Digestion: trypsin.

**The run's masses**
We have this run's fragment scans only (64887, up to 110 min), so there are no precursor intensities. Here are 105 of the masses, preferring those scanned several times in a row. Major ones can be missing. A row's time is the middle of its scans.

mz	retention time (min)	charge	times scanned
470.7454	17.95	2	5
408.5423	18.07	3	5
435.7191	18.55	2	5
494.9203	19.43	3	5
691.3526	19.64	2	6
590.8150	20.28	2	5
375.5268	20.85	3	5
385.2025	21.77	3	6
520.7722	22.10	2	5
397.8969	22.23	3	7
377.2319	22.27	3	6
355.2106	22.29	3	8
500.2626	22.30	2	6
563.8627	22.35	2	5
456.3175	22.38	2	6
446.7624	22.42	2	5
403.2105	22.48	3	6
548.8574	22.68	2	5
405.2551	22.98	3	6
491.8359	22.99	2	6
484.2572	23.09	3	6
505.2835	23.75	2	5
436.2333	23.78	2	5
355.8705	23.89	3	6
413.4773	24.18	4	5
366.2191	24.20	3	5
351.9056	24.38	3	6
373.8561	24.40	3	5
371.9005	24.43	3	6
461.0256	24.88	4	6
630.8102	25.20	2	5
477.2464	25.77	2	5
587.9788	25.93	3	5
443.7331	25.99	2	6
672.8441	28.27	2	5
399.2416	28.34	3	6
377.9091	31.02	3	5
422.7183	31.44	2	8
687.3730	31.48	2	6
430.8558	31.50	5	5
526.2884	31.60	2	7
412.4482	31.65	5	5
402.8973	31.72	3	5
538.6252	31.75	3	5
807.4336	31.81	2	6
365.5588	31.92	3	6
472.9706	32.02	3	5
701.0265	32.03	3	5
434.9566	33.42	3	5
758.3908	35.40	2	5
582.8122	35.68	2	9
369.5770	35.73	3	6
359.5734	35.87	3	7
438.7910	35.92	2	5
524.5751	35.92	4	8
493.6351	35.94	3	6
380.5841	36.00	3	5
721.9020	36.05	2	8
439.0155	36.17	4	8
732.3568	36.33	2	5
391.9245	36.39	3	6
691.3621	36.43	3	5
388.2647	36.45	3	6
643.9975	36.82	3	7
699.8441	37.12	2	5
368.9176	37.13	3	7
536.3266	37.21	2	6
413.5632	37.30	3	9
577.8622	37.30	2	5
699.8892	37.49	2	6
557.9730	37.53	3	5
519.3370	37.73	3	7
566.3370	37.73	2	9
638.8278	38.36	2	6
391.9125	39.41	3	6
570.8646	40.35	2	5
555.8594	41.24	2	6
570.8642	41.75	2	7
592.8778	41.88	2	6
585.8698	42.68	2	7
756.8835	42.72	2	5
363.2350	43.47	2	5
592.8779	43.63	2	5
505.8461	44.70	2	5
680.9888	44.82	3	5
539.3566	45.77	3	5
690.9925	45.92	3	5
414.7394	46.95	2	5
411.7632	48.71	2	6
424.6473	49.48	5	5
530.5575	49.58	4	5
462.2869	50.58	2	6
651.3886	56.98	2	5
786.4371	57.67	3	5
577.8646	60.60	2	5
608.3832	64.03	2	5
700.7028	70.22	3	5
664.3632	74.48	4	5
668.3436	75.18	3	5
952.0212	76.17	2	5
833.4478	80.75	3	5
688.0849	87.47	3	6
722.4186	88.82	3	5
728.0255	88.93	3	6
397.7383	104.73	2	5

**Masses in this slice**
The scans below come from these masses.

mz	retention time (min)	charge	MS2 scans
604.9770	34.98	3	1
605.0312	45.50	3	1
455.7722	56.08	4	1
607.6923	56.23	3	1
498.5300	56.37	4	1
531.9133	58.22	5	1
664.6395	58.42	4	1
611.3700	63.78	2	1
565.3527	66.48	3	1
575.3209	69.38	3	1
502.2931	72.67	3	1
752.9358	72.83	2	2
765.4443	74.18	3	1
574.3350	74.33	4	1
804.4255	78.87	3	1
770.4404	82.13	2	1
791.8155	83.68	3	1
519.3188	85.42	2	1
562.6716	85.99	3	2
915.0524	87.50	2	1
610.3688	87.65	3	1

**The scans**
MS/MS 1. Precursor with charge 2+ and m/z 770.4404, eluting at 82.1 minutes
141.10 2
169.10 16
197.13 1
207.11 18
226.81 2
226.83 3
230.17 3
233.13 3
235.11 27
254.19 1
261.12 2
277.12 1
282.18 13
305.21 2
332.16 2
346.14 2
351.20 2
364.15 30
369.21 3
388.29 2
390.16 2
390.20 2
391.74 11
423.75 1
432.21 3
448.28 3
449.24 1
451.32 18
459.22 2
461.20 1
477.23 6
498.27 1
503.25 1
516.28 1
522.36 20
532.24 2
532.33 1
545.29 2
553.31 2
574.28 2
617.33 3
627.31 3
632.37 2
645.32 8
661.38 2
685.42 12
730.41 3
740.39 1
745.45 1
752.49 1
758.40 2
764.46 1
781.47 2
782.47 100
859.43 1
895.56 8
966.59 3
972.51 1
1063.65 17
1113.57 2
Peak labels: y_1+ +K(tmtpro) = 451.32; y_2+ +A = 522.36; y_3+ +Y = 685.42; y_4+ +P = 782.47; y_5+ +L = 895.56; y_5++ = 448.28; y_6+ +A = 966.59; y_7+ +P = 1063.65; y_7++ = 532.33; b_2+ +SF = 235.11; b_3+ +E = 364.15; b_4+ +L = 477.23; b_5+ +P = 574.28; b_6+ +A = 645.32; b_7+ +L = 758.40; y_4-H2O+ = 764.46; b_3-H2O+ = 346.14; b_4-H2O+ = 459.22; b_6-H2O+ = 627.31; b_7-H2O+ = 740.39; a_2+ = 207.11; a_4+ = 449.24; a_6+ = 617.33; a_7+ = 730.41; int PA-CO = 141.10; int PA = 169.10; int PY-CO = 233.13; int PY = 261.12; int FE = 277.12; int LPA = 282.18; int PYA = 332.16; int FEL = 390.20; whole tag = 305.21
Top hit: SFELPALPYAK(tmtpro) (0.99)

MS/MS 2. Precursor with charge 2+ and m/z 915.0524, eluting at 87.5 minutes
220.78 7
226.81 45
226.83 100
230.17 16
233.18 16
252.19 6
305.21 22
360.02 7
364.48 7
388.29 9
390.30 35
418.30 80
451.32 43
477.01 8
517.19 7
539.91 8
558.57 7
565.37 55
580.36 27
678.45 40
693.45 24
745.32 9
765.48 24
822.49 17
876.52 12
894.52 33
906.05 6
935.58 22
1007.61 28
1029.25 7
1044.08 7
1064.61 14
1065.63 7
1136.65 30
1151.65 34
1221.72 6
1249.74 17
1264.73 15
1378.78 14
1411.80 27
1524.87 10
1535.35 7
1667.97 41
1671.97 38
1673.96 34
Peak labels: y_1+ +K(tmtpro) = 451.32; y_2+ +E = 580.36; y_3+ +L = 693.45; y_4+ +E = 822.49; y_5+ +L = 935.58; y_6+ +E = 1064.61; y_7+ +S = 1151.65; y_8+ +I = 1264.73; y_9+ +F = 1411.80; b_1+ +(tmtpro)-I = 418.30; b_2+ +F = 565.37; b_3+ +I = 678.45; b_4+ +S = 765.48; b_5+ +E = 894.52; b_6+ +L = 1007.61; b_7+ +E = 1136.65; b_8+ +L = 1249.74; b_9+ +E = 1378.78; b_5-H2O+ = 876.52; a_1+ = 390.30; p-H2O++ = 906.05; whole tag = 305.21
Top hit: (tmtpro)-IFISELELEK(tmtpro) (0.99)

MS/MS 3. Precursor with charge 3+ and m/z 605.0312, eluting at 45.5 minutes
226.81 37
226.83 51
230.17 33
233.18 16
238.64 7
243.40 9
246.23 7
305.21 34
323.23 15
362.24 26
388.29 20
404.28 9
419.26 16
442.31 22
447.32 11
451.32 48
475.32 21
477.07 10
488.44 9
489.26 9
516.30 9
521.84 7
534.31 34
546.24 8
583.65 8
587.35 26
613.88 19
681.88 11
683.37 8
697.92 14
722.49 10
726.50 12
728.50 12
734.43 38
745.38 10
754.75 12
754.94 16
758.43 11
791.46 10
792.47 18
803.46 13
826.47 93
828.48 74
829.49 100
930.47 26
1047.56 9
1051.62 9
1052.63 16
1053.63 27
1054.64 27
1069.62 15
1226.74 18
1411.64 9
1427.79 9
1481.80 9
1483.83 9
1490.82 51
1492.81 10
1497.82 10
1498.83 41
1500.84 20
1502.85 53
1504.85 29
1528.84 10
Peak labels: y_1+ +K(tmtpro) = 451.32; y_2++ +K(tmtpro) = 442.31; y_5+ +PMD = 1226.74; y_5++ = 613.88; y_7++ +PA = 697.92; b_1+ +(tmtpro)-G = 362.24; b_2+ +G = 419.26; b_4+ +PA = 587.35; b_7+ +PMD = 930.47; b_8++ +K(tmtpro) = 681.88; whole tag = 305.21
Top hit: (tmtpro)-GGPAPMDK(tmtpro)K(tmtpro) (0.98)

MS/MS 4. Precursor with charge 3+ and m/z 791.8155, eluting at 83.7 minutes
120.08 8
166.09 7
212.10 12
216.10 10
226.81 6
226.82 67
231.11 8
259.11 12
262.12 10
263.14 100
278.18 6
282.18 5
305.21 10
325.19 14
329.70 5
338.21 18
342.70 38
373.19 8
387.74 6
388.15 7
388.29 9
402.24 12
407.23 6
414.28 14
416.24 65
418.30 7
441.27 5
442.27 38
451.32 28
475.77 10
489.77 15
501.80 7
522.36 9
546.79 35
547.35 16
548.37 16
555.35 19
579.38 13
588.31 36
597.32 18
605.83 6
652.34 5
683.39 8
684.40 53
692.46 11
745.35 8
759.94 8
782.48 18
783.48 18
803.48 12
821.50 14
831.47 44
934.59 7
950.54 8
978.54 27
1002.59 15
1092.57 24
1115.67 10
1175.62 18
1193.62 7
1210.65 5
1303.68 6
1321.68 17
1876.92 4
Peak labels: y_1+ +K(tmtpro) = 451.32; y_2+ +Q = 579.38; y_3+ +L = 692.46; y_4+ +E = 821.50; y_5+ +I = 934.59; b_2+ +NK(tmtpro) = 547.35; b_3++ +Q = 338.21; b_4++ +V = 387.74; b_6+ +ID = 1002.59; b_6++ = 501.80; b_7+ +I = 1115.67; b_3-NH3++ = 329.70; whole tag = 305.21
Top hit: NK(tmtpro)QVIDIPNLIELQK(tmtpro) (0.90)

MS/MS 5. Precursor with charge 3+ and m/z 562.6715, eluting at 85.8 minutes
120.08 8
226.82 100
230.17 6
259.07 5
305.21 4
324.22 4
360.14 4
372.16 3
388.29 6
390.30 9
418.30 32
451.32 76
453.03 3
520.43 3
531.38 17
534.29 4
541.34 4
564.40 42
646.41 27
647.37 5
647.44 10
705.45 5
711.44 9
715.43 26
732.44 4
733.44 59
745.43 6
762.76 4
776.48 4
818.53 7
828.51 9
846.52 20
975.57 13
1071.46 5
Peak labels: y_1+ +K(tmtpro) = 451.32; y_2+ +L = 564.40; y_3+ +M(ox) = 711.44; b_1+ +(tmtpro)-I = 418.30; b_2+ +I = 531.38; b_3+ +D = 646.41; b_4+ +S = 733.44; b_5+ +L = 846.52; b_6+ +E = 975.57; y_3-CH4SO+ = 647.44; y_4-CH4SO+ = 776.48; b_4-H2O+ = 715.43; b_5-H2O+ = 828.51; a_1+ = 390.30; a_4+ = 705.45; a_5+ = 818.53; p-CH4SO+++ = 541.34; whole tag = 305.21
Top hit: (tmtpro)-IIDSLEM(ox)LK(tmtpro) (0.99)

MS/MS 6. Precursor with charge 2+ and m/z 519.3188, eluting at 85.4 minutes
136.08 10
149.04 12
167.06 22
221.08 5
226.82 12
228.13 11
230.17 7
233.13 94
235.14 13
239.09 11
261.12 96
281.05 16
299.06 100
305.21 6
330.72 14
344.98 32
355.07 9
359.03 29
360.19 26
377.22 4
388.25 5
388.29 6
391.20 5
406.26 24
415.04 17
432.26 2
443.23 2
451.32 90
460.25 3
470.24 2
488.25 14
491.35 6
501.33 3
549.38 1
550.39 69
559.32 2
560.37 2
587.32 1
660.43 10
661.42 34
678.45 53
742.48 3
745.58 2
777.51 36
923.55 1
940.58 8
Peak labels: none
Top hit: unknown

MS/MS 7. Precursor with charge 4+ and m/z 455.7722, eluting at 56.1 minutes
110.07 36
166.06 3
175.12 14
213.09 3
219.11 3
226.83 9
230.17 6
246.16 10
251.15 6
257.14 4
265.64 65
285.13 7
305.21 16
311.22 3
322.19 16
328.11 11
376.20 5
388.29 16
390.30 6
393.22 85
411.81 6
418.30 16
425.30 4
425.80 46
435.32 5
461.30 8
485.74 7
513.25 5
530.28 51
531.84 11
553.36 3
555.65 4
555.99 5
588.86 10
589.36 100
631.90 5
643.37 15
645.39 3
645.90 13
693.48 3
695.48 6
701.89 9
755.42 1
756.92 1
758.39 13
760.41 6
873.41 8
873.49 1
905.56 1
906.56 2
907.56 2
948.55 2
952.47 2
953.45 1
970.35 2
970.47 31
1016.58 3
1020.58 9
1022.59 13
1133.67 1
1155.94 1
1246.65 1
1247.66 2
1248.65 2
Peak labels: y_1+ +R = 175.12; y_2+ +A = 246.16; y_3+ +F = 393.22; y_4+ +H = 530.28; y_4++ = 265.64; y_5+ +I = 643.37; y_5++ = 322.19; y_6+ +D = 758.39; y_7+ +D = 873.41; y_7++++ = 219.11; y_8+ +P = 970.47; y_8++ = 485.74; y_9++ +K(tmtpro) = 701.89; b_1+ +(tmtpro)-I = 418.30; b_2++ +K(tmtpro) = 425.80; b_4++ +PD = 531.84; b_5++ +D = 589.36; b_6++ +I = 645.90; y_3-NH3+ = 376.20; y_4-NH3+ = 513.25; y_8-H2O+ = 952.47; y_8-NH3+ = 953.45; a_1+ = 390.30; int PD = 213.09; int IH = 251.15; int HF-CO = 257.14; int HF = 285.13; int PDD = 328.11; int K(tmtpro)PDD = 760.41; imm H = 110.07; whole tag = 305.21
Top hit: (tmtpro)-IK(tmtpro)PDDIHFAR (0.99)

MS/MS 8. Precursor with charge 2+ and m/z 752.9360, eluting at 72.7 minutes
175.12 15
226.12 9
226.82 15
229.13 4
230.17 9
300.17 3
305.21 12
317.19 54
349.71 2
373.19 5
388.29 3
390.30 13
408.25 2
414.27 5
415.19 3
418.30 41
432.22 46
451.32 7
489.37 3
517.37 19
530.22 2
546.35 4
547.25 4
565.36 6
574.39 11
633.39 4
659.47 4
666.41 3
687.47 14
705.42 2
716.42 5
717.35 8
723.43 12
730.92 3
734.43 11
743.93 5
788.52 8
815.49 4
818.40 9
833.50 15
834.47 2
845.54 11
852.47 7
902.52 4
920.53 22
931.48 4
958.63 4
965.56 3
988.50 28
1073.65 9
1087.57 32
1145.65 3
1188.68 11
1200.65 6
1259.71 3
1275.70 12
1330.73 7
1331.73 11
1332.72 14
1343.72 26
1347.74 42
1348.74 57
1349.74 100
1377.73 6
Peak labels: y_1+ +R = 175.12; y_3+ +AA = 317.19; y_4+ +D = 432.22; y_5+ +D = 547.25; y_7+ +GI = 717.35; y_8+ +T = 818.40; y_9+ +L = 931.48; y_10+ +G = 988.50; y_11+ +V = 1087.57; b_1+ +(tmtpro)-L = 418.30; b_2+ +V = 517.37; b_3+ +G = 574.39; b_4+ +L = 687.47; b_5+ +T = 788.52; b_6+ +G = 845.54; b_7+ +I = 958.63; b_8+ +D = 1073.65; b_9+ +D = 1188.68; b_10+ +A = 1259.71; y_2-NH3+ = 229.13; y_3-NH3+ = 300.17; y_4-NH3+ = 415.19; y_5-NH3+ = 530.22; a_1+ = 390.30; a_2+ = 489.37; a_4+ = 659.47; p-H2O++ = 743.93; whole tag = 305.21
Top hit: (tmtpro)-LVGLTGIDDAAR (0.99)
Probable co-eluting peptide: (tmtpro)-LQSTVSPQFLEGTNK(tmtpro) (3+, m/z 753.09): y_1+ = 451.32; b_2+ = 546.35; y_2+ = 565.36; b_3+ = 633.39; y_3+ = 666.41; y_4+ = 723.43; b_4+ = 734.43; b_5+ = 833.50; y_5+ = 852.47; b_6+ = 920.53; y_6+ = 965.56; b_8+ = 1145.65

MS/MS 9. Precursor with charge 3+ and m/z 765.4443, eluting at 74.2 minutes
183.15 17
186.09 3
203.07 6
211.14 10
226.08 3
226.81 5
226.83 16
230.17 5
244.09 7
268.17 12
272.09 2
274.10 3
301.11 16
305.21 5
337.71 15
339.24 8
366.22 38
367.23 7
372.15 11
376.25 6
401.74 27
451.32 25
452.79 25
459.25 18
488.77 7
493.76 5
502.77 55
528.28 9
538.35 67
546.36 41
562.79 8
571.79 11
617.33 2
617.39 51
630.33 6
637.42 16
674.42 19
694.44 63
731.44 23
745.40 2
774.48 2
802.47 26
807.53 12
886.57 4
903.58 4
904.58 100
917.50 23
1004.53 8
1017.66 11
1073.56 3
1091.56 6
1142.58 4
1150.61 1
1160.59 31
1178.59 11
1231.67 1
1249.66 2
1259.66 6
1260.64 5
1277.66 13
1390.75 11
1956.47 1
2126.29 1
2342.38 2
Peak labels: y_1+ +K(tmtpro) = 451.32; y_2+ +S = 538.35; y_3+ +V = 637.42; y_4+ +G = 694.44; y_5+ +I = 807.53; y_6+ +P = 904.58; y_6++ = 452.79; y_7+ +L = 1017.66; b_1+ +(tmtpro)-A = 376.25; b_3+ +GI = 546.36; b_4+ +A = 617.39; b_5+ +G = 674.42; b_6+ +G = 731.44; b_7+ +A = 802.47; b_8+ +D = 917.50; b_9+ +S = 1004.53; b_10+ +S = 1091.56; b_11+ +S = 1178.59; b_12+ +V = 1277.66; b_13+ +L = 1390.75; y_6-H2O+ = 886.57; b_10-H2O+ = 1073.56; b_11-H2O+ = 1160.59; b_12-H2O+ = 1259.66; a_7+ = 774.48; a_11+ = 1150.61; a_12+ = 1249.66; int LP-CO = 183.15; int AGG = 186.09; int DS = 203.07; int LP = 211.14; int GAD = 244.09; int PIG = 268.17; int ADS = 274.10; int GGAD = 301.11; int PIGV = 367.23; whole tag = 305.21
Top hit: (tmtpro)-AGIAGGADSSSVLPIGVSK(tmtpro) (0.99)

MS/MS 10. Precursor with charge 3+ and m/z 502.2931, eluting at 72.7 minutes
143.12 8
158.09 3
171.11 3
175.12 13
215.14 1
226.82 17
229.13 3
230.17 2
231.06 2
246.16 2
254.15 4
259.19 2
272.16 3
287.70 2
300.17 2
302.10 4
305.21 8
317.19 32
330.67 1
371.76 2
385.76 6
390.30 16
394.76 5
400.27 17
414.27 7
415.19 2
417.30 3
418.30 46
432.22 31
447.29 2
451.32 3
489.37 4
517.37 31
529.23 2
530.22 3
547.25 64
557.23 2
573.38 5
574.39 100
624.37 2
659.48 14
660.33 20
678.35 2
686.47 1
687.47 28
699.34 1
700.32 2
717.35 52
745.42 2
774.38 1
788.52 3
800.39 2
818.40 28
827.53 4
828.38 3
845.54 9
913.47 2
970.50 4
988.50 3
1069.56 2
Same neutral mass as scan 8, in a different charge state and at about the same time. Recurring here: scan 8's b_6+, y_1+, y_3+, y_4+, y_5+, y_7+, y_8+ and y_10+.
Peak labels: y_1+ +R = 175.12; y_2+ +A = 246.16; y_3+ +A = 317.19; y_4+ +D = 432.22; y_5+ +D = 547.25; y_6+ +I = 660.33; y_6++ = 330.67; y_7+ +G = 717.35; y_8+ +T = 818.40; y_10+ +GL = 988.50; b_1+ +(tmtpro)-L = 418.30; b_2+ +V = 517.37; b_3+ +G = 574.39; b_4+ +L = 687.47; b_5+ +T = 788.52; b_6+ +G = 845.54; y_1-NH3+ = 158.09; y_2-NH3+ = 229.13; y_3-NH3+ = 300.17; y_4-NH3+ = 415.19; y_5-H2O+ = 529.23; y_5-NH3+ = 530.22; y_7-H2O+ = 699.34; y_7-NH3+ = 700.32; y_8-H2O+ = 800.39; y_9-H2O+ = 913.47; y_10-H2O+ = 970.50; y_11-H2O+ = 1069.56; b_6-H2O+ = 827.53; a_1+ = 390.30; a_2+ = 489.37; a_4+ = 659.48; int GL-CO = 143.12; int GL = 171.11; int LT = 215.14; int DD = 231.06; int GLT-H2O = 254.15; int GLT = 272.16; int DDA = 302.10; whole tag = 305.21
Top hit: (tmtpro)-LVGLTGIDDAAR (0.99)

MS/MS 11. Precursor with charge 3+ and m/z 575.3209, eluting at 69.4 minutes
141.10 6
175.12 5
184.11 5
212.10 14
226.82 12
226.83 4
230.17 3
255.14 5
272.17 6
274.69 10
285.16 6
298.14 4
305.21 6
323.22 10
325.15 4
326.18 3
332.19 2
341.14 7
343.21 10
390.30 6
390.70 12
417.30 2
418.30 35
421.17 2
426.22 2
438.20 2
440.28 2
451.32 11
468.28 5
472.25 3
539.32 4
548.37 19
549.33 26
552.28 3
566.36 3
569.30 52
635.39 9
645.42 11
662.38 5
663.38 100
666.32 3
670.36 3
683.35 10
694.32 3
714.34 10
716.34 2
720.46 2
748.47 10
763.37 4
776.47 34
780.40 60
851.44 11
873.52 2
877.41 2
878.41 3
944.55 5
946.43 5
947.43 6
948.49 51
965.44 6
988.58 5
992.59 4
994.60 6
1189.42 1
Peak labels: y_1+ +R = 175.12; y_2+ +P = 272.17; y_3+ +A = 343.21; y_4+ +E = 472.25; y_5+ +P = 569.30; y_5++ = 285.16; y_6+ +N = 683.35; y_7+ +P = 780.40; y_7++ = 390.70; y_8+ +A = 851.44; y_8++ = 426.22; y_9+ +P = 948.49; b_1+ +(tmtpro)-L = 418.30; b_2+ +M = 549.33; b_3+ +N = 663.38; b_4+ +L = 776.47; b_5+ +P = 873.52; b_6+ +A = 944.55; y_2-NH3+ = 255.14; y_3-NH3+ = 326.18; y_5-NH3+ = 552.28; y_6-NH3+ = 666.32; y_7-NH3+ = 763.37; a_1+ = 390.30; a_3+ = 635.39; a_4+ = 748.47; int PN-CO = 184.11; int PN = 212.10; int PEA = 298.14; int PNPE = 438.20; whole tag = 305.21
Top hit: (tmtpro)-LMNLPAPNPEAPR (0.99)

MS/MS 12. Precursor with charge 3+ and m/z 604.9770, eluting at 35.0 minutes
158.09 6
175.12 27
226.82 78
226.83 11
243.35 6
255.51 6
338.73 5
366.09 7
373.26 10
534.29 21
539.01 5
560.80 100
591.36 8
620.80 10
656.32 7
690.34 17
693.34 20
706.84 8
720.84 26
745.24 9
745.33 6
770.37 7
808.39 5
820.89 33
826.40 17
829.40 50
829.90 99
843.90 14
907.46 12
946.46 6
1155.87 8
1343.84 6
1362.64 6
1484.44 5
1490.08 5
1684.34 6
Peak labels: y_1+ +R = 175.12; y_3+ +VV = 373.26; y_8+ = 907.46; y_10++ +GR = 560.80; y_13++ +GSD = 690.34; b_4+ = 693.34; b_9++ = 620.80; b_10++ +A = 656.32; b_11++ +E = 720.84; b_12++ +V = 770.37; y_1-NH3+ = 158.09; y_13-NH3+ = 1362.64; b_7-NH3+ = 946.46
Top hit: (tmtpro)-EGSDGRGYNAEVVR (0.99)

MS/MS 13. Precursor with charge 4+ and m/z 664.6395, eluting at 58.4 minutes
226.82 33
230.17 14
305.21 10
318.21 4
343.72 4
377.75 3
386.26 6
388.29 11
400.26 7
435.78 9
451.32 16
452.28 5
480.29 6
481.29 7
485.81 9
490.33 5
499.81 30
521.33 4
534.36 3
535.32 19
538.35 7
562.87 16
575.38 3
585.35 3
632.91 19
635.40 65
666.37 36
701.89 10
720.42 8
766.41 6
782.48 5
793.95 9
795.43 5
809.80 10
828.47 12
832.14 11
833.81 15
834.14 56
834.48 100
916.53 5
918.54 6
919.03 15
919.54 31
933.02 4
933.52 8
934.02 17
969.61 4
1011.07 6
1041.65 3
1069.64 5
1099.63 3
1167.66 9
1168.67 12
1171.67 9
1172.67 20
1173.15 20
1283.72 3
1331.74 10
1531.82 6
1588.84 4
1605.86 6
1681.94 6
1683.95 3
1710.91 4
Peak labels: y_1+ +K(tmtpro) = 451.32; y_2+ +S = 538.35; y_3+ +P = 635.40; y_3++ = 318.21; y_4++ +K(tmtpro) = 534.36; y_5++ +G = 562.87; y_8++ +DAE = 720.42; y_9++ +F = 793.95; b_4++ = 343.72; b_5++ +I = 400.26; b_6++ +A = 435.78; b_7++ +Q = 499.81; b_8+ +A = 1069.64; b_8++ = 535.32; b_10+ +FD = 1331.74; b_10++ = 666.37; b_11++ +A = 701.89; b_12+ +E = 1531.82; b_12++ = 766.41; b_13+ +G = 1588.84; b_14++ +K(tmtpro) = 1011.07; y_2-NH3+ = 521.33; b_5-NH3+ = 782.48; a_8+ = 1041.65; whole tag = 305.21
Top hit: (tmtpro)-RGPAIAQAFDAEGK(tmtpro)PSK(tmtpro) (0.99)

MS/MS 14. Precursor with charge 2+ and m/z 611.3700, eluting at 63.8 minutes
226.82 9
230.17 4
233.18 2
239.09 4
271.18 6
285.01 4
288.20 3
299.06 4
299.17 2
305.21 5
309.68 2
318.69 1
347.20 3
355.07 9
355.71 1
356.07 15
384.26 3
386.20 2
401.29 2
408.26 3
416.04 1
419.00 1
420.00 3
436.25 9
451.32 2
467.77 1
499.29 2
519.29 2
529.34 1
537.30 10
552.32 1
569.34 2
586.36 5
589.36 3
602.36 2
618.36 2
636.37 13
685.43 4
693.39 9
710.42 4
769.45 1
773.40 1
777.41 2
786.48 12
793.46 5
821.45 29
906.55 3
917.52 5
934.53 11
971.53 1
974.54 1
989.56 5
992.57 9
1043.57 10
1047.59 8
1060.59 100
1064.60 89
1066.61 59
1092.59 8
Peak labels: y_2+ +IR = 288.20; y_3+ +I = 401.29; y_4+ +Q = 529.34; y_5+ +G = 586.36; y_6+ +V = 685.43; y_7+ +T = 786.48; b_1+ +(tmtpro)-M = 436.25; b_2+ +T = 537.30; b_3+ +V = 636.37; b_4+ +G = 693.39; b_5+ +Q = 821.45; b_6+ +I = 934.53; y_2-NH3+ = 271.18; y_3-NH3+ = 384.26; y_5-NH3+ = 569.34; y_7-NH3+ = 769.45; b_2-H2O+ = 519.29; b_3-H2O+ = 618.36; a_1+ = 408.26; a_5+ = 793.46; p-H2O++ = 602.36; int GQI = 299.17; int TVGQ = 386.20; whole tag = 305.21
Top hit: (tmtpro)-MTVGQIIR (0.99)

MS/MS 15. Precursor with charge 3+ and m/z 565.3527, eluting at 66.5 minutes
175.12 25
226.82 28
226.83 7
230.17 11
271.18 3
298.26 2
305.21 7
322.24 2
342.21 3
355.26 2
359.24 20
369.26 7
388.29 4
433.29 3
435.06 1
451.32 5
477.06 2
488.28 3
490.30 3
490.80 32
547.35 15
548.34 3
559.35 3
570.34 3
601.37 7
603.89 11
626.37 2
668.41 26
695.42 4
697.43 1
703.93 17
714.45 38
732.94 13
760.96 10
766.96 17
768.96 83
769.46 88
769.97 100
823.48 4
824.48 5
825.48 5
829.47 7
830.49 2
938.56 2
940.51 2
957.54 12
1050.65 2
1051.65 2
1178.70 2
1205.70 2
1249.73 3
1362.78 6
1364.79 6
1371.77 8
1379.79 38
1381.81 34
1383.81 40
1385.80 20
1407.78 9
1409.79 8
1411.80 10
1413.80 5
Peak labels: y_1+ +R = 175.12; y_3+ +AI = 359.24; y_4+ +E = 488.28; y_5+ +L = 601.37; y_6+ +I = 714.45; y_7+ +D = 829.47; y_8+ +Q = 957.54; b_1++ +(tmtpro)-K(tmtpro) = 369.26; b_2++ +Q = 433.29; b_3++ +D = 490.80; b_4++ +I = 547.35; b_5++ +L = 603.89; b_6++ +E = 668.41; b_7++ +A = 703.93; y_2-NH3+ = 271.18; y_3-NH3+ = 342.21; y_6-NH3+ = 697.43; y_8-NH3+ = 940.51; p-H2O+++ = 559.35; whole tag = 305.21
Top hit: (tmtpro)-K(tmtpro)QDILEAIR (0.99)

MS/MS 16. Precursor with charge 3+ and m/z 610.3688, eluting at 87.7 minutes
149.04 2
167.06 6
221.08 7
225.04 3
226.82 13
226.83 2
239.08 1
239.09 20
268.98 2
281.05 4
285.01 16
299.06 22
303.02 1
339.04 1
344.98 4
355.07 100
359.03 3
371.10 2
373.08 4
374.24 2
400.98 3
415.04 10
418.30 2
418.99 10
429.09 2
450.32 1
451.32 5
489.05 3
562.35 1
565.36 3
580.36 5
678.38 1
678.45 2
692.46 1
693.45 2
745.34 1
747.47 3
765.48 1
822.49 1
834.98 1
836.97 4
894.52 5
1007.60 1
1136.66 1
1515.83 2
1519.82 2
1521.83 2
The same neutral mass as scan 2, at another charge and at about the same time. The peaks in common include that scan's b_4+, b_5+, b_6+, b_7+, y_1+, y_2+, y_3+ and y_4+.
Peak labels: y_1+ +K(tmtpro) = 451.32; y_2+ +E = 580.36; y_3+ +L = 693.45; y_4+ +E = 822.49; b_1+ +(tmtpro)-I = 418.30; b_2+ +F = 565.36; b_3+ +I = 678.45; b_4+ +S = 765.48; b_5+ +E = 894.52; b_6+ +L = 1007.60; b_7+ +E = 1136.66; y_2-H2O+ = 562.35; b_4-H2O+ = 747.47
Top hit: (tmtpro)-IFISELELEK(tmtpro) (0.90)

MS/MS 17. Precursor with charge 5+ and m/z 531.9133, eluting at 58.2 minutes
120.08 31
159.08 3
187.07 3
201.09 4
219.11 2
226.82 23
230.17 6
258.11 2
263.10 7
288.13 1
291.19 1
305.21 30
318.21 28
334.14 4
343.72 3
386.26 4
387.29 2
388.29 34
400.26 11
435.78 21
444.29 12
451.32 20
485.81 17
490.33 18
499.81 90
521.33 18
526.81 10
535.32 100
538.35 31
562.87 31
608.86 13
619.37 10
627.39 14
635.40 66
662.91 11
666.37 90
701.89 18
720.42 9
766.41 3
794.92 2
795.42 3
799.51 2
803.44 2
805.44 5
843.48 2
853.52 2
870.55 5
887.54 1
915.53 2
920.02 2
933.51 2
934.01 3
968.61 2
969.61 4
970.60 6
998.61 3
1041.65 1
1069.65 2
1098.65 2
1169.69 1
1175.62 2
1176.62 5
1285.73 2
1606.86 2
The same neutral mass as scan 13, at another charge and at about the same time. The peaks in common include scan 13's b_11++, b_12++, y_1+, y_2+, y_3+, y_3++, y_5++ and y_8++.
Peak labels: y_1+ +K(tmtpro) = 451.32; y_2+ +S = 538.35; y_3+ +P = 635.40; y_3++ = 318.21; y_5++ +GK(tmtpro) = 562.87; y_6++ +E = 627.39; y_7++ +A = 662.91; y_8++ +D = 720.42; b_4++ = 343.72; b_5+ +I = 799.51; b_5++ = 400.26; b_6+ +A = 870.55; b_6++ = 435.78; b_7+ +Q = 998.61; b_7++ = 499.81; b_8+ +A = 1069.65; b_8++ = 535.32; b_9++ +F = 608.86; b_10++ +D = 666.37; b_11++ +A = 701.89; b_12++ +E = 766.41; b_13++ +G = 794.92; y_2-NH3+ = 521.33; y_12-H2O++ = 920.02; b_6-NH3+ = 853.52; b_8-NH3++ = 526.81; a_7+ = 970.60; a_8+ = 1041.65; int DA-CO = 159.08; int DA = 187.07; int AE = 201.09; int AF = 219.11; int AEG = 258.11; int FD = 263.10; int AFD = 334.14; int GK(tmtpro) = 490.33; int EGK(tmtpro) = 619.37; imm F = 120.08; whole tag = 305.21; b_13++ iso1 = 795.42
Top hit: (tmtpro)-RGPAIAQAFDAEGK(tmtpro)PSK(tmtpro) (0.99)

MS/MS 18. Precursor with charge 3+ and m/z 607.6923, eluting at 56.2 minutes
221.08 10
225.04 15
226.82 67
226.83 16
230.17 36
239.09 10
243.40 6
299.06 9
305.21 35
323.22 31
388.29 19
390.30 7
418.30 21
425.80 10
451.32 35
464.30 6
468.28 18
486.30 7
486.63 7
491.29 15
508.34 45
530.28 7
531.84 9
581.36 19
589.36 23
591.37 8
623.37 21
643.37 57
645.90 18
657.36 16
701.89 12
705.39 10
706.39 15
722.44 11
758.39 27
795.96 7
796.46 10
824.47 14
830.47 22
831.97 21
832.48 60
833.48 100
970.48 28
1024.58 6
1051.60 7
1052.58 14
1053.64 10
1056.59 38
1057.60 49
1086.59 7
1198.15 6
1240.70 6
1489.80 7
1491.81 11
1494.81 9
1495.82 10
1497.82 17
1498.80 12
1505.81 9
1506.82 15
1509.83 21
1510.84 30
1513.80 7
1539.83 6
Peak labels: y_4+ = 530.28; y_5+ +I = 643.37; y_6+ +D = 758.39; y_8+ +PD = 970.48; y_9++ +K(tmtpro) = 701.89; b_1+ +(tmtpro)-I = 418.30; b_2++ +K(tmtpro) = 425.80; b_4++ +PD = 531.84; b_5++ +D = 589.36; b_6++ +I = 645.90; a_1+ = 390.30; whole tag = 305.21
Top hit: (tmtpro)-IK(tmtpro)PDDIHFAR selected as M+1 (0.95)

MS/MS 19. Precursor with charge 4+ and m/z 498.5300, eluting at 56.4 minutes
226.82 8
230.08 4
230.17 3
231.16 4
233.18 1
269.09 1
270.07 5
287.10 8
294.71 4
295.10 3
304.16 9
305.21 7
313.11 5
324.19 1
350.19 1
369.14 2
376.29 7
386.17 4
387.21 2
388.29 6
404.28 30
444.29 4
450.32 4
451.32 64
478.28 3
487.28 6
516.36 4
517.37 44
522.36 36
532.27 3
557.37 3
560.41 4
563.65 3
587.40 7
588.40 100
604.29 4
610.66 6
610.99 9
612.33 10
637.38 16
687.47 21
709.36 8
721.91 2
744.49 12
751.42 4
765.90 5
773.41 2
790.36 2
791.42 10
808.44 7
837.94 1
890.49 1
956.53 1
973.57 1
Peak labels: y_2+ +ER = 304.16; y_4+ +VE = 532.27; y_6+ +EE = 790.36; y_9++ +FNR = 604.29; y_11++ +PL = 709.36; y_12++ +L = 765.90; b_1++ +(tmtpro)-R = 231.16; b_9+++ = 487.28; b_2-NH3+ = 557.37; b_9-NH3++ = 721.91; whole tag = 305.21
Top hit: (tmtpro)-RLPLFNREEVEER (0.90)
Probable co-eluting peptide: (tmtpro)-VIAVGNDAK(tmtpro) (3+, m/z 498.98): y_1+ = 451.32; b_2+ = 517.37; y_2+ = 522.36; b_3+ = 588.40; y_3+ = 637.38; b_4+ = 687.47; b_5+ = 744.49; y_4+ = 751.42; y_5+ = 808.44; b_7+ = 973.57

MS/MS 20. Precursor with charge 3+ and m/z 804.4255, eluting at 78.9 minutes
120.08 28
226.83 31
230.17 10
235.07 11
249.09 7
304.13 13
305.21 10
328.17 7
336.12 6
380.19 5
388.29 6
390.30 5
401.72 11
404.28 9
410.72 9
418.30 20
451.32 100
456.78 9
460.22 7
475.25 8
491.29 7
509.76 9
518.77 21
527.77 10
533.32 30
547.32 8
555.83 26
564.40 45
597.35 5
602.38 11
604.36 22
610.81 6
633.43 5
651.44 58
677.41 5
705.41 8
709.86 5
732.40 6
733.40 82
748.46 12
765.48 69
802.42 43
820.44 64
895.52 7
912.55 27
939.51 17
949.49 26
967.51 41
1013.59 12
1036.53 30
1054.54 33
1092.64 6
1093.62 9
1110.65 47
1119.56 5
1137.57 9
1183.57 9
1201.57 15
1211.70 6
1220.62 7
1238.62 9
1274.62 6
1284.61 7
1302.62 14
Peak labels: y_1+ +K(tmtpro) = 451.32; y_2+ +L = 564.40; y_3+ +S = 651.44; b_1+ +(tmtpro)-I = 418.30; b_2+ +D = 533.32; b_3+ +A = 604.36; b_4+ +E = 733.40; b_5+ +S = 820.44; b_6+ +F = 967.51; b_7+ +S = 1054.54; y_3-H2O+ = 633.43; b_5-H2O+ = 802.42; b_6-H2O+ = 949.49; b_7-H2O+ = 1036.53; a_1+ = 390.30; a_4+ = 705.41; a_6+ = 939.51; imm F = 120.08; whole tag = 305.21
Top hit: (tmtpro)-IDAESFSMTPTFESLK(tmtpro) (0.99)

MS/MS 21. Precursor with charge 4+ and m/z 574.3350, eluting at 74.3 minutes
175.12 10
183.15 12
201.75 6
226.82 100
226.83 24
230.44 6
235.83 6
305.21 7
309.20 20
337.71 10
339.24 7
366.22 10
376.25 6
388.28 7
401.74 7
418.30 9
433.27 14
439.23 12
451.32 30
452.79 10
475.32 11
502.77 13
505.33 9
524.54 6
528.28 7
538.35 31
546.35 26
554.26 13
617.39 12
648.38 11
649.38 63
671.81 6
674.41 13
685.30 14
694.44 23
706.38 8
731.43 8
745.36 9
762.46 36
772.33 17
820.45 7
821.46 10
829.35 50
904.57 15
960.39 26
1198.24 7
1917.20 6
Same neutral mass as scan 9, in a different charge state and at about the same time. Recurring here: scan 9's b_4+, b_5+, b_6+, y_1+, y_2+, y_4+, y_6+ and y_6++.
Peak labels: y_1+ +K(tmtpro) = 451.32; y_2+ +S = 538.35; y_4+ +GV = 694.44; y_6+ +PI = 904.57; y_6++ = 452.79; b_1+ +(tmtpro)-A = 376.25; b_2+ +G = 433.27; b_3+ +I = 546.35; b_4+ +A = 617.39; b_5+ +G = 674.41; b_6+ +G = 731.43; whole tag = 305.21
Top hit: (tmtpro)-AGIAGGADSSSVLPIGVSK(tmtpro) (0.99)
Probable co-eluting peptide: (tmtpro)-SISGLMGSMDYTR (3+, m/z 574.62): y_1+ = 175.12; y_3+ = 439.23; b_2+ = 505.33; y_4+ = 554.26; b_4+ = 649.38; y_5+ = 685.30; b_5+ = 762.46; y_6+ = 772.33; y_7+ = 829.35; y_8+ = 960.39

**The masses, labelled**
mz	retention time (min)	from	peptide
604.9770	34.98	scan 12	(tmtpro)-EGSDGRGYNAEVVR
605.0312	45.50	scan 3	(tmtpro)-GGPAPMDK(tmtpro)K(tmtpro)
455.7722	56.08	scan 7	(tmtpro)-IK(tmtpro)PDDIHFAR
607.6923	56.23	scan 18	(tmtpro)-IK(tmtpro)PDDIHFAR selected as M+1
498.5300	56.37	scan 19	(tmtpro)-RLPLFNREEVEER
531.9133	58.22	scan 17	(tmtpro)-RGPAIAQAFDAEGK(tmtpro)PSK(tmtpro)
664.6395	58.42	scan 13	(tmtpro)-RGPAIAQAFDAEGK(tmtpro)PSK(tmtpro)
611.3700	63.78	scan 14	(tmtpro)-MTVGQIIR
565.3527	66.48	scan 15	(tmtpro)-K(tmtpro)QDILEAIR
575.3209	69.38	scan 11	(tmtpro)-LMNLPAPNPEAPR
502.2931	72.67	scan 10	(tmtpro)-LVGLTGIDDAAR
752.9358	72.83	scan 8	(tmtpro)-LVGLTGIDDAAR
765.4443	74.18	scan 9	(tmtpro)-AGIAGGADSSSVLPIGVSK(tmtpro)
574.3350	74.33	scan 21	(tmtpro)-AGIAGGADSSSVLPIGVSK(tmtpro)
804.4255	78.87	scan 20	(tmtpro)-IDAESFSMTPTFESLK(tmtpro)
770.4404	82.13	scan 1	SFELPALPYAK(tmtpro)
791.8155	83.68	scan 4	NK(tmtpro)QVIDIPNLIELQK(tmtpro)
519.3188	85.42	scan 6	not assigned
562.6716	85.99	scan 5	(tmtpro)-IIDSLEM(ox)LK(tmtpro)
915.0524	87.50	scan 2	(tmtpro)-IFISELELEK(tmtpro)
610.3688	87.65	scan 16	(tmtpro)-IFISELELEK(tmtpro)